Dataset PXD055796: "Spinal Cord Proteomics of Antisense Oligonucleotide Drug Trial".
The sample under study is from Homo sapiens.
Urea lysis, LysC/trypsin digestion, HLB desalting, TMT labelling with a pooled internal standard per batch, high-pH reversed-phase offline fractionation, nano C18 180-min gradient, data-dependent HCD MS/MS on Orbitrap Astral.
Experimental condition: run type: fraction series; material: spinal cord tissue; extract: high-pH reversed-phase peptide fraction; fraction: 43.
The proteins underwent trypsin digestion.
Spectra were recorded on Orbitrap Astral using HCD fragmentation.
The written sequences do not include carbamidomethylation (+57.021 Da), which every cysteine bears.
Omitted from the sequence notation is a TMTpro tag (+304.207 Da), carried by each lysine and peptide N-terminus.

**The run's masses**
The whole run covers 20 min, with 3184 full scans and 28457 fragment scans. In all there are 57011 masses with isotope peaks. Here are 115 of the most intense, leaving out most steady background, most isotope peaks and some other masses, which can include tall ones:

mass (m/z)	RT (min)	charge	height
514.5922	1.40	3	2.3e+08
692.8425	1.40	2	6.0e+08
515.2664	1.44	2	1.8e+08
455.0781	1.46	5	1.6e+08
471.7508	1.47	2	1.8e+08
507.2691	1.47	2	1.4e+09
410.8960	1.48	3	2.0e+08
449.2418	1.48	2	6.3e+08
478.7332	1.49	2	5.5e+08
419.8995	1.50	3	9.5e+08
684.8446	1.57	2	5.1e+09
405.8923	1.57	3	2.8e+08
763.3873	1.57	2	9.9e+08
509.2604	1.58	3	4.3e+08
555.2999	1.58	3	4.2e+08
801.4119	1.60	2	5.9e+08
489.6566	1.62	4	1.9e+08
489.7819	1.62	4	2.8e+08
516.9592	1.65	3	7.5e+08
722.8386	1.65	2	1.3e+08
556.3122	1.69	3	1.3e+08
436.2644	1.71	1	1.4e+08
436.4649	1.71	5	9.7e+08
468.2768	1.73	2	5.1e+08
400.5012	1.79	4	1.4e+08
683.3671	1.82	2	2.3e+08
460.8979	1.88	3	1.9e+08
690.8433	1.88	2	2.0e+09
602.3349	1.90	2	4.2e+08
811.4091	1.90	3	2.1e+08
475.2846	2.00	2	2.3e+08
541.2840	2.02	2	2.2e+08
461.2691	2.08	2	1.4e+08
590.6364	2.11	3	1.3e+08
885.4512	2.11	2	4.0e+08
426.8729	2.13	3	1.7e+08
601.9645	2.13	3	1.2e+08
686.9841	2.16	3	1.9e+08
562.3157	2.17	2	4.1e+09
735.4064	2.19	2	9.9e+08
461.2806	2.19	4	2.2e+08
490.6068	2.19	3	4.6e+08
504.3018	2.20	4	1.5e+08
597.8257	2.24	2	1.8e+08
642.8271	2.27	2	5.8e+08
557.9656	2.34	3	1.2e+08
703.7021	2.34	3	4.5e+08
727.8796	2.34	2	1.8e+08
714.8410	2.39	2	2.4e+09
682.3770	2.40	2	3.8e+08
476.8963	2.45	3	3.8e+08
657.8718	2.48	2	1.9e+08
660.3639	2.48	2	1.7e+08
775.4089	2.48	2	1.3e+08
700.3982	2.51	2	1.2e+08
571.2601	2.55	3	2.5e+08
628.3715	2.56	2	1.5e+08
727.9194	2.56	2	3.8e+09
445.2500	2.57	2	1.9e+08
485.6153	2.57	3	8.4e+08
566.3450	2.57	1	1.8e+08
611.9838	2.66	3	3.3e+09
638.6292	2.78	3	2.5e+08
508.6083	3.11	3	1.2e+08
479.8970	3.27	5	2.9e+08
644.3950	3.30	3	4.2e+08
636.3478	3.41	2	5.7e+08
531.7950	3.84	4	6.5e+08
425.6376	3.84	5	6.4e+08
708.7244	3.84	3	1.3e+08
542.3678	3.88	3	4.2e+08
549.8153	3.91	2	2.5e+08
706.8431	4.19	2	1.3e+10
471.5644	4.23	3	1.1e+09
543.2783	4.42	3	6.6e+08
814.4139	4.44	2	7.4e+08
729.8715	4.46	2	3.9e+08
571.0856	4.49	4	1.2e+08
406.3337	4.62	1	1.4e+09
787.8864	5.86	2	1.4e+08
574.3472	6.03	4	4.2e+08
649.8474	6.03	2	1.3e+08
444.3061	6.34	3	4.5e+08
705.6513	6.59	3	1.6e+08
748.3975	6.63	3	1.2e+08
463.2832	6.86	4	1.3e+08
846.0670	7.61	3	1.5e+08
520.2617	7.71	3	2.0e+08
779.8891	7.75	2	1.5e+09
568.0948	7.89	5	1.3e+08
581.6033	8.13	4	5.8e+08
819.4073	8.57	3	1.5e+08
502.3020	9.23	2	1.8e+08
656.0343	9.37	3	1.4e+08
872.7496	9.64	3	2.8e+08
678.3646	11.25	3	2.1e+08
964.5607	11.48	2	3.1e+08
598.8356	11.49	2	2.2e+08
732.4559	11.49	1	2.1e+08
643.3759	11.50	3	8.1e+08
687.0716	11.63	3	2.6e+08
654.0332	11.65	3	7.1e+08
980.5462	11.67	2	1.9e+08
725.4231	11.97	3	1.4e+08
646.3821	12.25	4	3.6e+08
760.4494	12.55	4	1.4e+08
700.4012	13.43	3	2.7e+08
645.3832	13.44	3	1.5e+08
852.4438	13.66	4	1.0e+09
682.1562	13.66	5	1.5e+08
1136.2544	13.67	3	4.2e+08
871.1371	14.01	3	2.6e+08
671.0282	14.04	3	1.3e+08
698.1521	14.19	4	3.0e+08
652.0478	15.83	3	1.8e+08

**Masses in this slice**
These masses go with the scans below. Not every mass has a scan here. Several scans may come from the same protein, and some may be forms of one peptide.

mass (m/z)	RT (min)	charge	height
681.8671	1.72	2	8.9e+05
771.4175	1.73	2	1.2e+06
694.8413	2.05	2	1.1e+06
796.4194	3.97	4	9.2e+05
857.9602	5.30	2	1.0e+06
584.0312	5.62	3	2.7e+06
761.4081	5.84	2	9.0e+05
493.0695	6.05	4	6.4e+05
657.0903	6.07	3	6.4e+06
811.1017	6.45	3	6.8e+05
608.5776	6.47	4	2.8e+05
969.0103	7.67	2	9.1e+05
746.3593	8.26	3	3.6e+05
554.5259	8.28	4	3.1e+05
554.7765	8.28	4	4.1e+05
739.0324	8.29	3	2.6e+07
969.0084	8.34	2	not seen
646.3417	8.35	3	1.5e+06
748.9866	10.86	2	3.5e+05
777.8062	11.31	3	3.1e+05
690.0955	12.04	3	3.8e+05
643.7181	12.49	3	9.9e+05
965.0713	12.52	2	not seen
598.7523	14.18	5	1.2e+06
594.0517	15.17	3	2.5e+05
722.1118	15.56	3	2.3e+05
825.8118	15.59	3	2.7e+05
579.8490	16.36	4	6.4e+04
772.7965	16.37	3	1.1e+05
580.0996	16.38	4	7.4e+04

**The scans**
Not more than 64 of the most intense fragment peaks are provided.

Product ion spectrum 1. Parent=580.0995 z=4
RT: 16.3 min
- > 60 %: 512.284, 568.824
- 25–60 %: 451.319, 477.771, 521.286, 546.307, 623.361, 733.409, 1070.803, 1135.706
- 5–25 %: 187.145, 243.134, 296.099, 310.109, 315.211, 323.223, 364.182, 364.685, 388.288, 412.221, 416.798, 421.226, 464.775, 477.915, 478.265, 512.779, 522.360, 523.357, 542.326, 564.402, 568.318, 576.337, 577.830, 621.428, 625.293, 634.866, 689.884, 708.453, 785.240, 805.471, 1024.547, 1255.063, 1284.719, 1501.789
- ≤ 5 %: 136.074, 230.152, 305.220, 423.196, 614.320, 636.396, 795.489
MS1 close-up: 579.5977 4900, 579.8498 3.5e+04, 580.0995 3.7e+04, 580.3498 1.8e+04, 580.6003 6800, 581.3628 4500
Putative peptide: DGHNLISLLEVLSGIK with an M+1 precursor 99%
Interpreted peaks: 568.82 is b8-H2O++, 512.28 is b7-H2O++, 451.32 is y1+, 521.29 is b7++, 477.77 is b6++, 412.22 is b5-H2O++, 421.23 is b5++, 577.83 is b8++, 512.78 is b7-NH3++, 364.69 is b4++, 243.13 is internal LE, 708.45 is y4+, 689.88 is b10-H2O++, 1024.55 is b7-NH3+, 621.43 is y3+, 564.40 is y2+, 614.32 is b3+

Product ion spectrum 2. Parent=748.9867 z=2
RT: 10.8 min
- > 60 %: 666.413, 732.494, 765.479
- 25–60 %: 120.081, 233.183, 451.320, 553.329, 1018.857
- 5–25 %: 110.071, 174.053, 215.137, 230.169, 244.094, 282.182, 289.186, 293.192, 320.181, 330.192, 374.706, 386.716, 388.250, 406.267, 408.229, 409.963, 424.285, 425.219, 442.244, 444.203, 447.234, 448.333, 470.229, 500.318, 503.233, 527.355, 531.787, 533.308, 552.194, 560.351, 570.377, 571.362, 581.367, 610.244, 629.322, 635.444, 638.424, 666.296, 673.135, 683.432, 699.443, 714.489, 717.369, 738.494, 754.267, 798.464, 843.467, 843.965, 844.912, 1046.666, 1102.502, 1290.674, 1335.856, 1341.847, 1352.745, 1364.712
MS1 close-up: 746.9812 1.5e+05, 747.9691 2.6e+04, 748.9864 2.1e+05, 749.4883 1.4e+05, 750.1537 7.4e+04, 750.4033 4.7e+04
Putative peptide: TFIVPAIK 98%
Interpreted peaks: 765.48 is b4+, 732.49 is y4+, 666.41 is b3+, 553.33 is b2+, 451.32 is y1+, 120.08 is imm. F, 406.27 is b1+, 1046.67 is b7+, 635.44 is y3+, 282.18 is internal PAI, 638.42 is a3+

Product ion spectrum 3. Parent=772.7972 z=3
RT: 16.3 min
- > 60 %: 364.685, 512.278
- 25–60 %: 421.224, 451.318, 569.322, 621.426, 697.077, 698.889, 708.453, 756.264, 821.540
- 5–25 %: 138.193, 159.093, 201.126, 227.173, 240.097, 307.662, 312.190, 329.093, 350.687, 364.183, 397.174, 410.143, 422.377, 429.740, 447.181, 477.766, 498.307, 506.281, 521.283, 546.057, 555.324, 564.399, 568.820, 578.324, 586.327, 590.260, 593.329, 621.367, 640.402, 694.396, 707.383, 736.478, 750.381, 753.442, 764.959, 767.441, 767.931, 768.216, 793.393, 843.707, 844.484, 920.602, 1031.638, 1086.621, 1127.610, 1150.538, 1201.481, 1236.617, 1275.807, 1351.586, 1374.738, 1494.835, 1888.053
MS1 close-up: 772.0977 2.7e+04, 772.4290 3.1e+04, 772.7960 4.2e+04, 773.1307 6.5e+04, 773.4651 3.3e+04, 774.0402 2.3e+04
Putative peptide: DGHNLISLLEVLSGIK 99%
Interpreted peaks: 364.69 is b4++, 512.28 is b7-H2O++, 708.45 is y4+, 821.54 is y5+, 698.89 is b10++, 451.32 is y1+, 421.22 is b5++, 621.43 is y3+, 477.77 is b6++, 920.60 is y6+, 586.33 is a3+, 568.82 is b8-H2O++, 307.66 is b3++, 521.28 is b7++, 1031.64 is y7-H2O+, 227.17 is internal LI, 1275.81 is y9+, 564.40 is y2+

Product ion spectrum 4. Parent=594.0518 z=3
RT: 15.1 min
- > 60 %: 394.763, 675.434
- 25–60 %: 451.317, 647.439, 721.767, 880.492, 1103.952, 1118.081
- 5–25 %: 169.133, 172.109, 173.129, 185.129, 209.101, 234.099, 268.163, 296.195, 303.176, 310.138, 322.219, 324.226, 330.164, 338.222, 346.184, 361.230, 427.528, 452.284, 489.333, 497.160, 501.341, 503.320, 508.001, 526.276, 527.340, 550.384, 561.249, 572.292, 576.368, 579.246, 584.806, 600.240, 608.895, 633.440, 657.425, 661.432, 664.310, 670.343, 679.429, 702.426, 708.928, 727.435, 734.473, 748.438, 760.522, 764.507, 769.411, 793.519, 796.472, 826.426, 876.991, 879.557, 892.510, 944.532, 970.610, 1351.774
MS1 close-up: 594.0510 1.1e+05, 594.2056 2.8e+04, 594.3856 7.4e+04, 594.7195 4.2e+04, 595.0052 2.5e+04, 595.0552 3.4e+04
Putative peptide: LASVILSLEVK 99%
Interpreted peaks: 675.43 is b4+, 451.32 is y1+, 647.44 is a4+, 489.33 is b2+, 576.37 is b3+, 657.43 is b4-H2O+, 679.43 is y3+, 330.16 is internal SLE, 970.61 is b7-H2O+, 661.43 is y3-H2O+, 879.56 is y5+, 550.38 is y2+

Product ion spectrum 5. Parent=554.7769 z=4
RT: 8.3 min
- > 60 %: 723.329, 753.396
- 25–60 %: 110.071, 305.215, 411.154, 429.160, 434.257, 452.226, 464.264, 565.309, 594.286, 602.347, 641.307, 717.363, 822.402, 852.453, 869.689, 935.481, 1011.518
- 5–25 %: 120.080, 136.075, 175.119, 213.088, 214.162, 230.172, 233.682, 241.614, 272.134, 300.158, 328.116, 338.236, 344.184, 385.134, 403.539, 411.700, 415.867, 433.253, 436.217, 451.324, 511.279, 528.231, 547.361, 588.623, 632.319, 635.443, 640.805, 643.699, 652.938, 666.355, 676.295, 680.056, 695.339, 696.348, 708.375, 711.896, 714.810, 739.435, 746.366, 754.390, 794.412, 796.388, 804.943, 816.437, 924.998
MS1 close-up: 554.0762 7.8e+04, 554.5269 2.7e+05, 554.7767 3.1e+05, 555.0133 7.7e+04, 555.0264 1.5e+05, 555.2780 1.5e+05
Putative peptide: ECEVLPDDTVSTLYNR with an M+1 precursor 99%
Interpreted peaks: 723.33 is b3+, 753.40 is y6+, 434.26 is b1+, 935.48 is b5+, 641.31 is y11++ isotope, 822.40 is b4+, 565.31 is y4+, 594.29 is b2+, 452.23 is y3+, 305.22 is tag ion, 852.45 is y7+, 429.16 is internal PDDT, 175.12 is y1+, 528.23 is internal PDDTV, 328.12 is internal PDD, 666.36 is y5+, 136.08 is imm. Y, 696.35 is a3+ isotope, 640.81 is y11++, 695.34 is a3+, 272.13 is y2-NH3+

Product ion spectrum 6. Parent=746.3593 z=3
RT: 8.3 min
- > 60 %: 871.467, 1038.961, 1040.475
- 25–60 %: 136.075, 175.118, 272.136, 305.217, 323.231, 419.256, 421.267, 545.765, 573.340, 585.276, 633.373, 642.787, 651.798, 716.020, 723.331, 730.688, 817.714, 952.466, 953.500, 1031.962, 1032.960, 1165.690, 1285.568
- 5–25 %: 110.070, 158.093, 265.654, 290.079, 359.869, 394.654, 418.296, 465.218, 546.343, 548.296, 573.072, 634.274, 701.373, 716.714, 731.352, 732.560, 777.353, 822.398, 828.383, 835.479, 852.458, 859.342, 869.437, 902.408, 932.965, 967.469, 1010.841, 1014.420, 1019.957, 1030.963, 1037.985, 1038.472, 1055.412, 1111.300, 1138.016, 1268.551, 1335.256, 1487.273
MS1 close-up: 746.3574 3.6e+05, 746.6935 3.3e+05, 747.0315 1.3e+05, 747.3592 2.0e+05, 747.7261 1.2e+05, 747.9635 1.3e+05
Putative peptide: ECEVLPDDTVSTLYNR with a sodium ion in place of a proton (+21.982 Da) (unlocalised) 90%
Interpreted peaks: 642.79 is y11-H2O++, 136.08 is imm. Y, 175.12 is y1+, 953.50 is y8+, 545.77 is y9++, 1285.57 is y11-NH3+, 651.80 is y11++, 723.33 is b3+, 305.22 is tag ion, 272.14 is y2-NH3+, 902.41 is y15++, 852.46 is y7+, 822.40 is b4+, 158.09 is y1-NH3+

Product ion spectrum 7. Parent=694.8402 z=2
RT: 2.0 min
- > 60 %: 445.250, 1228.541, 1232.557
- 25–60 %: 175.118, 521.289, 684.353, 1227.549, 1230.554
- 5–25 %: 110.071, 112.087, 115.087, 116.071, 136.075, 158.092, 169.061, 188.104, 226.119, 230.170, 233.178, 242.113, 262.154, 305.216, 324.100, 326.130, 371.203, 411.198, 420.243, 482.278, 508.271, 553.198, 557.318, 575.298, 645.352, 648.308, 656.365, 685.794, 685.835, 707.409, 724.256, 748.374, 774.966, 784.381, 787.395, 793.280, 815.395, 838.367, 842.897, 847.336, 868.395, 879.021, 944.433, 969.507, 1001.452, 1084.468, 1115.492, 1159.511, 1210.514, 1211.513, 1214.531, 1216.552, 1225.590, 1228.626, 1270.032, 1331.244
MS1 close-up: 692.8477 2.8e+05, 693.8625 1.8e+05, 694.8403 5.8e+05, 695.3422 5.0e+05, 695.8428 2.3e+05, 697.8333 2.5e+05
Putative peptide: SEYMEGNVR 99%
Interpreted peaks: 445.25 is y4+, 521.29 is b2+, 175.12 is y1+, 684.35 is b3+, 868.40 is y7+, 136.08 is imm. Y, 815.40 is b4+, 158.09 is y1-NH3+, 305.22 is tag ion, 371.20 is y3-NH3+, 656.37 is a3+, 1001.45 is b6+, 112.09 is imm. R-NH3, 944.43 is b5+, 685.84 is precursor-H2O++, 787.40 is a4+, 553.20 is internal EYME, 1115.49 is b7+

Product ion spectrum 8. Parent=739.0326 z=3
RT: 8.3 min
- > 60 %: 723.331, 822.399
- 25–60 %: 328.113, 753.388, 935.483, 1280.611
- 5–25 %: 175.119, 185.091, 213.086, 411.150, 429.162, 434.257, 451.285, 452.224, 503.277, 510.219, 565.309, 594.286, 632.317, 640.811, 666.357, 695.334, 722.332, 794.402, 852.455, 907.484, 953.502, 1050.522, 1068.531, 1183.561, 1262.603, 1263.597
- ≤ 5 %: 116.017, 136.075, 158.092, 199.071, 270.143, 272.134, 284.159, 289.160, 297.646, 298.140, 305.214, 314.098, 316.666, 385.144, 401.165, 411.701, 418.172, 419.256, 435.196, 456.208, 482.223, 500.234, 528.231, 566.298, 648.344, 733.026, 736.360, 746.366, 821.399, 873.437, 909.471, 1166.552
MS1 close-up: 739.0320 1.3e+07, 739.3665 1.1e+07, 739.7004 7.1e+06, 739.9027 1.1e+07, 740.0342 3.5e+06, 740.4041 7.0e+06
Relative to scan 6, this peptide measures about 21.98 Da lighter. Shared peaks include scan 6's b3+, b4+, y1+, y7+ and y8+. Shifted by that mass, divided by the ion's charge: that scan's y11++ to 640.81.
Putative peptide: ECEVLPDDTVSTLYNR 99%
Interpreted peaks: 723.33 is b3+, 822.40 is b4+, 753.39 is y6+, 935.48 is b5+, 1280.61 is y11+, 328.11 is internal PDD, 794.40 is a4+, 434.26 is b1+, 1068.53 is y9+, 953.50 is y8+, 594.29 is b2+, 852.46 is y7+, 1183.56 is y10+, 213.09 is internal PD, 666.36 is y5+, 640.81 is y11++, 429.16 is internal PDDT, 452.22 is y3+, 695.33 is a3+, 175.12 is y1+, 185.09 is internal PD-CO, 565.31 is y4+, 1050.52 is y9-H2O+, 907.48 is a5+, 136.08 is imm. Y, 272.13 is y2-NH3+, 289.16 is y2+, 733.03 is precursor-H2O+++, 305.21 is tag ion, 736.36 is y6-NH3+, 158.09 is y1-NH3+, 435.20 is y3-NH3+, 528.23 is internal PDDTV, 648.34 is y5-H2O+

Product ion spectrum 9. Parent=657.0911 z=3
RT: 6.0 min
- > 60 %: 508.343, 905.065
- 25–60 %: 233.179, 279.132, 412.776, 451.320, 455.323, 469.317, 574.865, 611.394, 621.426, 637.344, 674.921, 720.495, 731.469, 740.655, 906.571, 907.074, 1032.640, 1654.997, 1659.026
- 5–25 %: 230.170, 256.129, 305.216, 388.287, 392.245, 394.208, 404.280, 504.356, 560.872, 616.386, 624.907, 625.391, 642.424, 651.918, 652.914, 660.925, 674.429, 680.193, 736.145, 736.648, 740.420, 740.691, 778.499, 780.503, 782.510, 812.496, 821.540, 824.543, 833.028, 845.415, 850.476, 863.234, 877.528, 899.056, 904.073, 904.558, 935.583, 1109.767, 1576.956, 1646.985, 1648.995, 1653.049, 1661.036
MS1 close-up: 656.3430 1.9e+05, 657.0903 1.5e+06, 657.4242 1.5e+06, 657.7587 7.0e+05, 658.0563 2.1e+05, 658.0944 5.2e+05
Putative peptide: SKLPNTVLGK 99%
Interpreted peaks: 508.34 is y2+, 621.43 is y3+, 1032.64 is y7+, 469.32 is b3++, 412.78 is b2++, 720.50 is y4+, 574.87 is b5++, 731.47 is b8++, 674.92 is b7++, 451.32 is y1+, 305.22 is tag ion, 821.54 is y5+, 935.58 is y6+, 616.39 is b6-H2O++, 392.25 is b1+, 780.50 is y9-H2O++, 824.54 is b2+, 625.39 is b6++

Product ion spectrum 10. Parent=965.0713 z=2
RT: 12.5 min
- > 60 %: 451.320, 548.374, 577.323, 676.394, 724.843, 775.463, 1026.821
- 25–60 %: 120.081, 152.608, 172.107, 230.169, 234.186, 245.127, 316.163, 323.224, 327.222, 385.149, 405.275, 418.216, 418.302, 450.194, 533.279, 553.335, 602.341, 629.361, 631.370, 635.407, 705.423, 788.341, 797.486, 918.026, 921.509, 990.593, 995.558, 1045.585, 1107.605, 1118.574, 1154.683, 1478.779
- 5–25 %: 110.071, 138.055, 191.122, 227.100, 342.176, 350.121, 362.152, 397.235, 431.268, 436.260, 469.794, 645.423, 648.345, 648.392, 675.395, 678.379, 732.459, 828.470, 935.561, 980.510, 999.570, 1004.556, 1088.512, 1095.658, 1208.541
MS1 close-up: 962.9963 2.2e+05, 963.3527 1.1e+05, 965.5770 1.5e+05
Putative peptide: QSGVVPFIFQAK 95%
Interpreted peaks: 577.32 is b3+, 775.46 is b5+, 676.39 is b4+, 451.32 is y1+, 797.49 is y4+, 120.08 is imm. F, 705.42 is y10++, 1154.68 is y7+, 405.28 is a1+

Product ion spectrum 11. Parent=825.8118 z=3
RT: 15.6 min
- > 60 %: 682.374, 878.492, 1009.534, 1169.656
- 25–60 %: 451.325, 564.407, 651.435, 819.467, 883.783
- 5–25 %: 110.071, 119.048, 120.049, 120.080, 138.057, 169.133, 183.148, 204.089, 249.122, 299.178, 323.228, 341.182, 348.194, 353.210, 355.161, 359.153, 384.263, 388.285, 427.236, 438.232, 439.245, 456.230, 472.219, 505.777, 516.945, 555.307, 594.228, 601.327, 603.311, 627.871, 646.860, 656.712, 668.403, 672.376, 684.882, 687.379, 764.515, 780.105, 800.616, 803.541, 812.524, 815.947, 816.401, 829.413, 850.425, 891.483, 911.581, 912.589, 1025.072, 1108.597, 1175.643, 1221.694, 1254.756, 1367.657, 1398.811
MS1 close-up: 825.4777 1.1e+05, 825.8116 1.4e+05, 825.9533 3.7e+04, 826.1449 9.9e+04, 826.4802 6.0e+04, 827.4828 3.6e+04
Putative peptide: FTEPVMVLPSGTFLSLK with an M+1 precursor 99%
Interpreted peaks: 1009.53 is b6+, 682.37 is b3+, 878.49 is b5+, 651.44 is y3+, 564.41 is y2+, 451.33 is y1+, 819.47 is precursor-H2O+++, 764.52 is y4+, 348.19 is internal FLS, 912.59 is y5+ isotope, 603.31 is internal PSGTFL, 1108.60 is b7+, 120.08 is imm. F, 1221.69 is b8+, 911.58 is y5+, 427.24 is internal PVMV

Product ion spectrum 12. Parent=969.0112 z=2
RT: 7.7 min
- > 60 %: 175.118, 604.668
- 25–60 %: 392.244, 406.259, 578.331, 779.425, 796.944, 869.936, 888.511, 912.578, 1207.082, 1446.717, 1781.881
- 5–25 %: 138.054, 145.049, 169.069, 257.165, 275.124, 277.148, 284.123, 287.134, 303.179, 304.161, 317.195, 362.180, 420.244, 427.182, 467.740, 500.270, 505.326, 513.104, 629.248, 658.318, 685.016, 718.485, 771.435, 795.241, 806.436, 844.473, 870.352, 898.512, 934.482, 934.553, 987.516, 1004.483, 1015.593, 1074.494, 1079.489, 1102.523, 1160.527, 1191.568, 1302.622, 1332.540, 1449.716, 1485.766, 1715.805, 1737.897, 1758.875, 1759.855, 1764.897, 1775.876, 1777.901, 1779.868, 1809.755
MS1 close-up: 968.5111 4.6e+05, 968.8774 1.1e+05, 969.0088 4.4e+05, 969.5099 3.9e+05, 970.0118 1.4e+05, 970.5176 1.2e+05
Putative peptide: SVEDAQDVSLALTQ[Deamidated]R 98%
Interpreted peaks: 175.12 is y1+, 888.51 is y8+, 392.24 is b1+, 1446.72 is y13+, 304.16 is y2+, 806.44 is b5+, 287.13 is y2-NH3+, 771.44 is y7-H2O+, 934.48 is b6+

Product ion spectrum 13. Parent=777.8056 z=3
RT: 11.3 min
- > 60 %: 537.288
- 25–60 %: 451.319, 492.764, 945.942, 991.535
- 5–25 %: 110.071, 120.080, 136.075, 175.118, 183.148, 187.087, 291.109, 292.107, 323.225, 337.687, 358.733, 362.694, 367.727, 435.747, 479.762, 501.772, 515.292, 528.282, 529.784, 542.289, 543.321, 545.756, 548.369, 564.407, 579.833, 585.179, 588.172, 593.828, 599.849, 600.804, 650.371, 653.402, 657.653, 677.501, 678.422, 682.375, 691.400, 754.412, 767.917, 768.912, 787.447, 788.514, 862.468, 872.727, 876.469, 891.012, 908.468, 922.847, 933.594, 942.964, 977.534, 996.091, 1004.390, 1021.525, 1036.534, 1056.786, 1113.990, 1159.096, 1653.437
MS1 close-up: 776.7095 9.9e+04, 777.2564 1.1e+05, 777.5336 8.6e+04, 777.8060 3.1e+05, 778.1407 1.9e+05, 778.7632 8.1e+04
Putative peptide: THMLTNAILVQQIIK 99%
Interpreted peaks: 537.29 is b7++, 451.32 is y1+, 492.76 is b6-H2O++, 501.77 is b6++, 337.69 is b3++, 564.41 is y2+, 593.83 is b8++, 528.28 is b7-H2O++, 677.50 is y3+, 650.37 is b9++, 788.51 is y4-NH3+, 543.32 is b2+, 933.59 is y5+, 435.75 is b5-H2O++, 110.07 is imm. H, 787.45 is b4+, 691.40 is b10-NH3++

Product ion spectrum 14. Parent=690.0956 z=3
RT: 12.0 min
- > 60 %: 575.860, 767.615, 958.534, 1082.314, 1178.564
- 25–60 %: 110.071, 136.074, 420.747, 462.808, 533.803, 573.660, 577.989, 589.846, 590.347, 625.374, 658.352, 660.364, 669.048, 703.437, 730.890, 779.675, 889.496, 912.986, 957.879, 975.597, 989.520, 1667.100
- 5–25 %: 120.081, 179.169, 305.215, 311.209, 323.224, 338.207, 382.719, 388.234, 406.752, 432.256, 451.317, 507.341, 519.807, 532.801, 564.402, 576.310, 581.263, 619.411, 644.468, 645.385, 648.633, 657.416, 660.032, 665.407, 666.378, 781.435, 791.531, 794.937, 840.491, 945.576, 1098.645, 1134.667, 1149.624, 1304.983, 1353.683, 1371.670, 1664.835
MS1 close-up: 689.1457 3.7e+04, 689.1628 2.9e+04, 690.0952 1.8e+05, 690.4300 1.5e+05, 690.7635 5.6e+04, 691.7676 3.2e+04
Putative peptide: IGDLHPQIVNLLK 99%
Interpreted peaks: 703.44 is b4+, 590.35 is b3+, 420.75 is b5++, 589.85 is b8++, 110.07 is imm. H, 451.32 is y1+, 840.49 is b5+, 791.53 is y4+, 564.40 is y2+, 305.22 is tag ion

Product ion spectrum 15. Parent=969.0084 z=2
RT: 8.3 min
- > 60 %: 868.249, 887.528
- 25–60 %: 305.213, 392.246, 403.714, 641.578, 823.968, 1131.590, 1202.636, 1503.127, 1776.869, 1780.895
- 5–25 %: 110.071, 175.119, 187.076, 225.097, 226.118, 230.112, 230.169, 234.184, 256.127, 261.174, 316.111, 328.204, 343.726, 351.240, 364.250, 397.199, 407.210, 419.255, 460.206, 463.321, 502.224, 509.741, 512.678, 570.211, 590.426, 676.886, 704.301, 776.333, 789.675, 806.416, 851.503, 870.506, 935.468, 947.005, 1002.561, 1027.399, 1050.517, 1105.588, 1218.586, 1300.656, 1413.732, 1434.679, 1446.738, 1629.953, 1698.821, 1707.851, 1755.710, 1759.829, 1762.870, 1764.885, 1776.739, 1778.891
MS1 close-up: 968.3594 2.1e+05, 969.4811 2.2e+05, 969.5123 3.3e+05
Putative peptide: SVEDAQ[Deamidated]DVSLALTQR 65%
Interpreted peaks: 887.53 is y8+, 1202.64 is y11+, 1131.59 is y10+, 305.21 is tag ion, 392.25 is b1+, 175.12 is y1+, 463.32 is a2+, 870.51 is y8-NH3+, 1002.56 is y9+, 1300.66 is y12-NH3+, 935.47 is b6+, 316.11 is internal EDA, 1218.59 is b9-H2O+, 364.25 is a1+, 806.42 is b5+, 1762.87 is b14+

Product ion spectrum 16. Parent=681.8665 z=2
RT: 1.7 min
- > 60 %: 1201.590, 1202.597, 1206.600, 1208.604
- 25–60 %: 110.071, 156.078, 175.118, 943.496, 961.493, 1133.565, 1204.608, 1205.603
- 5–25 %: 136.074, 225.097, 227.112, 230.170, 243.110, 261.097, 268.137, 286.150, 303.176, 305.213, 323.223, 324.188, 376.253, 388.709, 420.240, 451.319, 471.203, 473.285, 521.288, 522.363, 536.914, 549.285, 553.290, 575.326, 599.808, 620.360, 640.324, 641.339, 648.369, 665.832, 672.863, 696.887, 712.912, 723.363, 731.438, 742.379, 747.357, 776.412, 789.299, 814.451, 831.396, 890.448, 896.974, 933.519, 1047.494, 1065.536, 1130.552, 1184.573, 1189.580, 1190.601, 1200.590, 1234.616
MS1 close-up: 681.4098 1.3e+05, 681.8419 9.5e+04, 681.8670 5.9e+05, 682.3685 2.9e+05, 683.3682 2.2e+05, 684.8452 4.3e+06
Putative peptide: DEVQNAVQR 99%
Interpreted peaks: 175.12 is y1+, 943.50 is y8+, 961.49 is b6+, 776.41 is b4+, 303.18 is y2+, 814.45 is y7+, 420.24 is b1+, 521.29 is a2+, 305.21 is tag ion, 286.15 is y2-NH3+, 473.29 is y4+, 672.86 is precursor-H2O++, 549.29 is b2+, 890.45 is b5+, 620.36 is a3+

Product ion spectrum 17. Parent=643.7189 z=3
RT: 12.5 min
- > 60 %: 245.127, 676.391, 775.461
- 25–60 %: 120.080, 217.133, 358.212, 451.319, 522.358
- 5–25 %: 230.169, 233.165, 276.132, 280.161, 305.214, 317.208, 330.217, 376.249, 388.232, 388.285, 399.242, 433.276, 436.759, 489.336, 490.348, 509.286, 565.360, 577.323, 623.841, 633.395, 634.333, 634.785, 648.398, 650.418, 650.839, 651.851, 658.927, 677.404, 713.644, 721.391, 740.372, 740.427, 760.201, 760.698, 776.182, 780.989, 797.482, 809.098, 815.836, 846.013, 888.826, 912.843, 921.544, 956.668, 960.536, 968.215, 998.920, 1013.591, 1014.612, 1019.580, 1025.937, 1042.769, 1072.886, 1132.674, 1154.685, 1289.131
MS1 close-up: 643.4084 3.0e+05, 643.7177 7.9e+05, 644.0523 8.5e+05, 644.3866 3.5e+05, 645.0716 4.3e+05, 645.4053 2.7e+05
Same neutral mass as scan 10, at another charge and at about the same time. The peaks in common include scan 10's b3+, b4+, b5+, y1+, y4+ and y7+.
Putative peptide: QSGVVPFIFQAK 99%
Interpreted peaks: 775.46 is b5+, 676.39 is b4+, 245.13 is internal PF, 451.32 is y1+, 522.36 is y2+, 120.08 is imm. F, 217.13 is internal PF-CO, 358.21 is internal PFI, 577.32 is b3+, 433.28 is b1+, 797.48 is y4+, 648.40 is a4+, 650.42 is y3+, 1019.58 is b7+, 276.13 is internal FQ, 305.21 is tag ion, 633.40 is y3-NH3+, 1132.67 is b8+, 399.24 is y4++, 1154.69 is y7+, 740.43 is y11-NH3++

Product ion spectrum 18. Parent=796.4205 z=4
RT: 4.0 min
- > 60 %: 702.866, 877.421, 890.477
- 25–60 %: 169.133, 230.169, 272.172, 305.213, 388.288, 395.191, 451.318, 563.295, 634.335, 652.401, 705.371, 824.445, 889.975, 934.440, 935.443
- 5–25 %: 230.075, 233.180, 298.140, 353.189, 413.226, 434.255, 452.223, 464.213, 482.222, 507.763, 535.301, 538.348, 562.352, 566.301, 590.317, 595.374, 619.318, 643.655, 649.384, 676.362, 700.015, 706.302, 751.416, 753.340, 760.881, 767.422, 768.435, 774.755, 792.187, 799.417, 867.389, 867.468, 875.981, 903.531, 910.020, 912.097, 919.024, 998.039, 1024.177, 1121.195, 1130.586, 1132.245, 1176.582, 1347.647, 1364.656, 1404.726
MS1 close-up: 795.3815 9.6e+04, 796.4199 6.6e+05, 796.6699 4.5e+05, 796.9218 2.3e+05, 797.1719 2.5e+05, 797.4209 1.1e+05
Putative peptide: EEAAGDGPVSEKPPAESVGN[Deamidated]GGSK 99%
Interpreted peaks: 877.42 is b6+, 702.87 is y12++, 935.44 is b7+ isotope, 652.40 is y4+, 634.34 is b3+, 934.44 is b7+, 705.37 is b4+, 451.32 is y1+, 889.98 is b12++, 305.21 is tag ion, 824.45 is y6+, 395.19 is internal PPAE, 563.30 is b2+, 649.38 is internal SEK, 538.35 is y2+, 1404.73 is y12+, 482.22 is internal PPAES, 562.35 is internal EK, 434.26 is b1+, 919.02 is y13++, 595.37 is y3+, 230.08 is internal GDG, 298.14 is internal PAE, 535.30 is a2+, 910.02 is y13-H2O++, 767.42 is y5+

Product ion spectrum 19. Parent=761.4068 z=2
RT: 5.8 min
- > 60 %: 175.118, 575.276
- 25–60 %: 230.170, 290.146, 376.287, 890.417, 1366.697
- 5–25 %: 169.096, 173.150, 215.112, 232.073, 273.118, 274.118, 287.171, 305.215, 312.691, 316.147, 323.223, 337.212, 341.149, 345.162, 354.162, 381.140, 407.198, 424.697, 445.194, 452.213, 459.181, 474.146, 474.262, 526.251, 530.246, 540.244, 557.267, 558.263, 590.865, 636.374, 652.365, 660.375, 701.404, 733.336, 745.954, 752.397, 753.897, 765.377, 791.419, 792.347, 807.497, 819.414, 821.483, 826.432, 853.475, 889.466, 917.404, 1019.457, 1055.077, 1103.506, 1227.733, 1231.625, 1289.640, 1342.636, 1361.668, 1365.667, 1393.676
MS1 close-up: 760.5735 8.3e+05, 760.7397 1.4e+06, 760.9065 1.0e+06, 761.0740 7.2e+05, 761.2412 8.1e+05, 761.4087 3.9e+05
Putative peptide: VVESLDVGQ[Deamidated]DR 95%
Interpreted peaks: 575.28 is y5+, 175.12 is y1+, 890.42 is y8+, 376.29 is a1+, 290.15 is y2+, 1019.46 is y9+, 557.27 is y5-H2O+, 305.22 is tag ion, 316.15 is internal VES, 752.40 is precursor-H2O++, 459.18 is y4-NH3+, 273.12 is y2-NH3+, 445.19 is internal ESLD

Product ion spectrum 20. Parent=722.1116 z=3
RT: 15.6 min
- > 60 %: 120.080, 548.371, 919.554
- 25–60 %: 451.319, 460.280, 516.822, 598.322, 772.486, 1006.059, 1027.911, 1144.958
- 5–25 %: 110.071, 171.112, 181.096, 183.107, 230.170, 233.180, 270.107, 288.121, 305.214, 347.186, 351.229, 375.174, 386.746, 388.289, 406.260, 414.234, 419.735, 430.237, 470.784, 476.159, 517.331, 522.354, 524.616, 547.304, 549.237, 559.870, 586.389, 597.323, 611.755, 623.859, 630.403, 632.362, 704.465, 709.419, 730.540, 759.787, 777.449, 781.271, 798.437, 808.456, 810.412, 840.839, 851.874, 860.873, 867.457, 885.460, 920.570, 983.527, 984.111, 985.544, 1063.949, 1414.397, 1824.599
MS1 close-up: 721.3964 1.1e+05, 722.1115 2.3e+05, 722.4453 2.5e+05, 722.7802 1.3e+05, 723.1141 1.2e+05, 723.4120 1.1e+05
Putative peptide: VLSPAFILAAESLPK 85%
Interpreted peaks: 548.37 is y2+, 919.55 is b6+, 120.08 is imm. F, 772.49 is b5+, 451.32 is y1+, 305.21 is tag ion, 270.11 is internal AES-H2O, 586.39 is b3-H2O+, 288.12 is internal AES

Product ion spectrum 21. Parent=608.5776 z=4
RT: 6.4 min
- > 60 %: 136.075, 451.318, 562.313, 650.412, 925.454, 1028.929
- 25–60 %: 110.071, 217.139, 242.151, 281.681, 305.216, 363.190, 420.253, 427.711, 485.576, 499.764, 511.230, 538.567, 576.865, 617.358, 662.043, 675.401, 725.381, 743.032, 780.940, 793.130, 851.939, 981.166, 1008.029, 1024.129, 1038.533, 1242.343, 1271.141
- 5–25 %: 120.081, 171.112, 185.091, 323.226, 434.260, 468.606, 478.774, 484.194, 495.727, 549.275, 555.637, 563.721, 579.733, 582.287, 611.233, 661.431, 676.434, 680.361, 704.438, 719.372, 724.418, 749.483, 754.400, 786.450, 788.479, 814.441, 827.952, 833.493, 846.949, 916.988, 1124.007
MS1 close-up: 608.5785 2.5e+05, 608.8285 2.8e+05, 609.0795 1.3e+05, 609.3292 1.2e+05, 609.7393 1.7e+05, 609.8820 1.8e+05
Putative peptide: EQYEALQ[Deamidated]EETRVAQK 85%
Interpreted peaks: 562.31 is b2+, 136.08 is imm. Y, 451.32 is y1+, 650.41 is y3+, 925.45 is b5+, 305.22 is tag ion, 725.38 is b3+, 281.68 is y2-NH3++, 1038.53 is b6+, 434.26 is b1+, 749.48 is y4+

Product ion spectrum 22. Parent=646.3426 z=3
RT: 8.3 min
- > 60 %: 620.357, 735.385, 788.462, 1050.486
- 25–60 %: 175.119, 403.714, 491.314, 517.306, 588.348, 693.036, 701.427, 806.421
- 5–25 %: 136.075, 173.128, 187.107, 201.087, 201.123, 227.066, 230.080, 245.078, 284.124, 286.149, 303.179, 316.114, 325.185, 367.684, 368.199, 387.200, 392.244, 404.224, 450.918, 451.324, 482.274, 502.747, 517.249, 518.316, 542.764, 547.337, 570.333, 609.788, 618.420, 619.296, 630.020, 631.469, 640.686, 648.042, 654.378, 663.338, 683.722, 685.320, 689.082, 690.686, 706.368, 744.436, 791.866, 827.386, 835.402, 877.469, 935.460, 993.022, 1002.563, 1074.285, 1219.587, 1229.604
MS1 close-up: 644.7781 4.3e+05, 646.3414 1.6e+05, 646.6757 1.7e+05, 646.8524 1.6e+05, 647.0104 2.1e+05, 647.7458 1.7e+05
The same neutral mass as scan 12, in a different charge state. A modification may sit on another residue here, which would move the fragments between the two sites. Recurring here: that scan's b1+, b5+ and y1+.
Putative peptide: SVEDAQ[Deamidated]DVSLALTQR 99%
Interpreted peaks: 735.39 is b4+, 788.46 is y7+, 1050.49 is b7+, 620.36 is b3+, 588.35 is y5+, 701.43 is y6+, 806.42 is b5+, 491.31 is b2+, 517.31 is y4+, 175.12 is y1+, 245.08 is internal ED, 316.11 is internal EDA, 187.11 is internal VS, 404.22 is y3+, 392.24 is b1+, 935.46 is b6+, 1002.56 is y9+, 303.18 is y2+, 201.09 is internal AQ[Deamidated], 201.12 is internal SL, 570.33 is y5-H2O+, 227.07 is internal ED-H2O, 387.20 is y3-NH3+, 286.15 is y2-NH3+, 173.13 is internal SL-CO, 1219.59 is b9-NH3+

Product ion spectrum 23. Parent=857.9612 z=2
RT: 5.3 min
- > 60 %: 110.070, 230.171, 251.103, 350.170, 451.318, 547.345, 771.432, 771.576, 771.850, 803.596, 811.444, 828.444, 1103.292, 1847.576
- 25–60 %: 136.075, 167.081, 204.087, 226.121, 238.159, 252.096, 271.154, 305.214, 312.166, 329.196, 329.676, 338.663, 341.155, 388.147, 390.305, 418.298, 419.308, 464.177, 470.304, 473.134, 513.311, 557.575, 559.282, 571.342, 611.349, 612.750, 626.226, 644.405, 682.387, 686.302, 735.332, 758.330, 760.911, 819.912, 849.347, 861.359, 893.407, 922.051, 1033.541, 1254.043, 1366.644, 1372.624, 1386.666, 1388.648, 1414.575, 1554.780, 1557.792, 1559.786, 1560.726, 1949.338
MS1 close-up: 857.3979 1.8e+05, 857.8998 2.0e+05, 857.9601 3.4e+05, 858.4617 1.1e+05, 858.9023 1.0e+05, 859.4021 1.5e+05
Putative peptide: LEEEVEACK 90%
Interpreted peaks: 451.32 is y1+, 811.44 is y4+, 547.35 is b2+, 390.31 is a1+, 611.35 is y2+, 1033.54 is b6+, 682.39 is y3+, 418.30 is b1+, 305.21 is tag ion

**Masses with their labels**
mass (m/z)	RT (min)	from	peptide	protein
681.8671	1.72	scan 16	DEVQNAVQR	COL6A3
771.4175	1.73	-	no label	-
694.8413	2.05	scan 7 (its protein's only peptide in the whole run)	SEYMEGNVR	ANPEP (rests on one peptide)
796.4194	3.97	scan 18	EEAAGDGPVSEKPPAESVGN[Deamidated]GGSK	OTUD7B
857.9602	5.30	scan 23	LEEEVEACK	MACF1
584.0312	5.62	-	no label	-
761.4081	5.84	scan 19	VVESLDVGQ[Deamidated]DR	COL6A3
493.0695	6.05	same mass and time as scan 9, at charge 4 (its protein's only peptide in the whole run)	SKLPNTVLGK	EHD1 (rests on one peptide)
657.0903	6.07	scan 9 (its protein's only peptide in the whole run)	SKLPNTVLGK	EHD1 (rests on one peptide)
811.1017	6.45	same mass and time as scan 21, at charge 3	EQYEALQ[Deamidated]EETRVAQK	MACF1
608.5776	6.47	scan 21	EQYEALQ[Deamidated]EETRVAQK	MACF1
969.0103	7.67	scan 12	SVEDAQDVSLALTQ[Deamidated]R	COL6A3
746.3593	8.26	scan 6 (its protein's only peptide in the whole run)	ECEVLPDDTVSTLYNR plus a sodium ion in place of a proton (+21.982 Da), site not determined	ALDH1L1 (rests on one peptide)
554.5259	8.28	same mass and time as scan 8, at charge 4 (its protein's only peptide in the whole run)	ECEVLPDDTVSTLYNR	ALDH1L1 (rests on one peptide)
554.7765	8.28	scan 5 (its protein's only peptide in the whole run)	ECEVLPDDTVSTLYNR with an M+1 precursor	ALDH1L1 (rests on one peptide)
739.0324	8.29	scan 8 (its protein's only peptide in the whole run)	ECEVLPDDTVSTLYNR	ALDH1L1 (rests on one peptide)
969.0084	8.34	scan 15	SVEDAQ[Deamidated]DVSLALTQR (uncertain)	COL6A3, if the peptide is right
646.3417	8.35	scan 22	SVEDAQ[Deamidated]DVSLALTQR	COL6A3
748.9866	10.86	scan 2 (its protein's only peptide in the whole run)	TFIVPAIK	CAMSAP2 (rests on one peptide)
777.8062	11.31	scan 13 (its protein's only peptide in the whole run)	THMLTNAILVQQIIK	TEX10 (rests on one peptide)
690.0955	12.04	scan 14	IGDLHPQIVNLLK	COL6A3
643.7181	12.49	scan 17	QSGVVPFIFQAK	COL6A3
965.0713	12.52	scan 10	QSGVVPFIFQAK	COL6A3
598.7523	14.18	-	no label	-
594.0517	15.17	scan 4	LASVILSLEVK	OTUD7B
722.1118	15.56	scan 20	VLSPAFILAAESLPK	COL6A3
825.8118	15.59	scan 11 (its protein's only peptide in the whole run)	FTEPVMVLPSGTFLSLK with an M+1 precursor	STXBP5L (rests on one peptide)
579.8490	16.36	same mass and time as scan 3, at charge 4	DGHNLISLLEVLSGIK	MACF1
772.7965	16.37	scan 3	DGHNLISLLEVLSGIK	MACF1
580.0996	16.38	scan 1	DGHNLISLLEVLSGIK with an M+1 precursor	MACF1

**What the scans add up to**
- Scans 1, 3, 21 and 23: 3 peptides of Microtubule-actin cross-linking factor 1, isoforms 1/2/3/4/5 (MACF1, Q9UPN3). These scans cover residues 108-123, 1018-1026 and 3708-3722 of its 7388 residues.
- Scans 4 and 18: 2 peptides of OTU domain-containing protein 7B (OTUD7B, Q6GQQ9). These scans cover residues 411-421 and 564-587 of its 843 residues.
- Scans 10, 12, 14, 16, 17, 19, 20 and 22: 6 peptides of Collagen alpha-3(VI) chain (COL6A3, P12111). These scans cover residues 965-976, 987-1014, 1054-1064, 1293-1301 and 1755-1769 of its 3177 residues. Scan 15 may belong here too.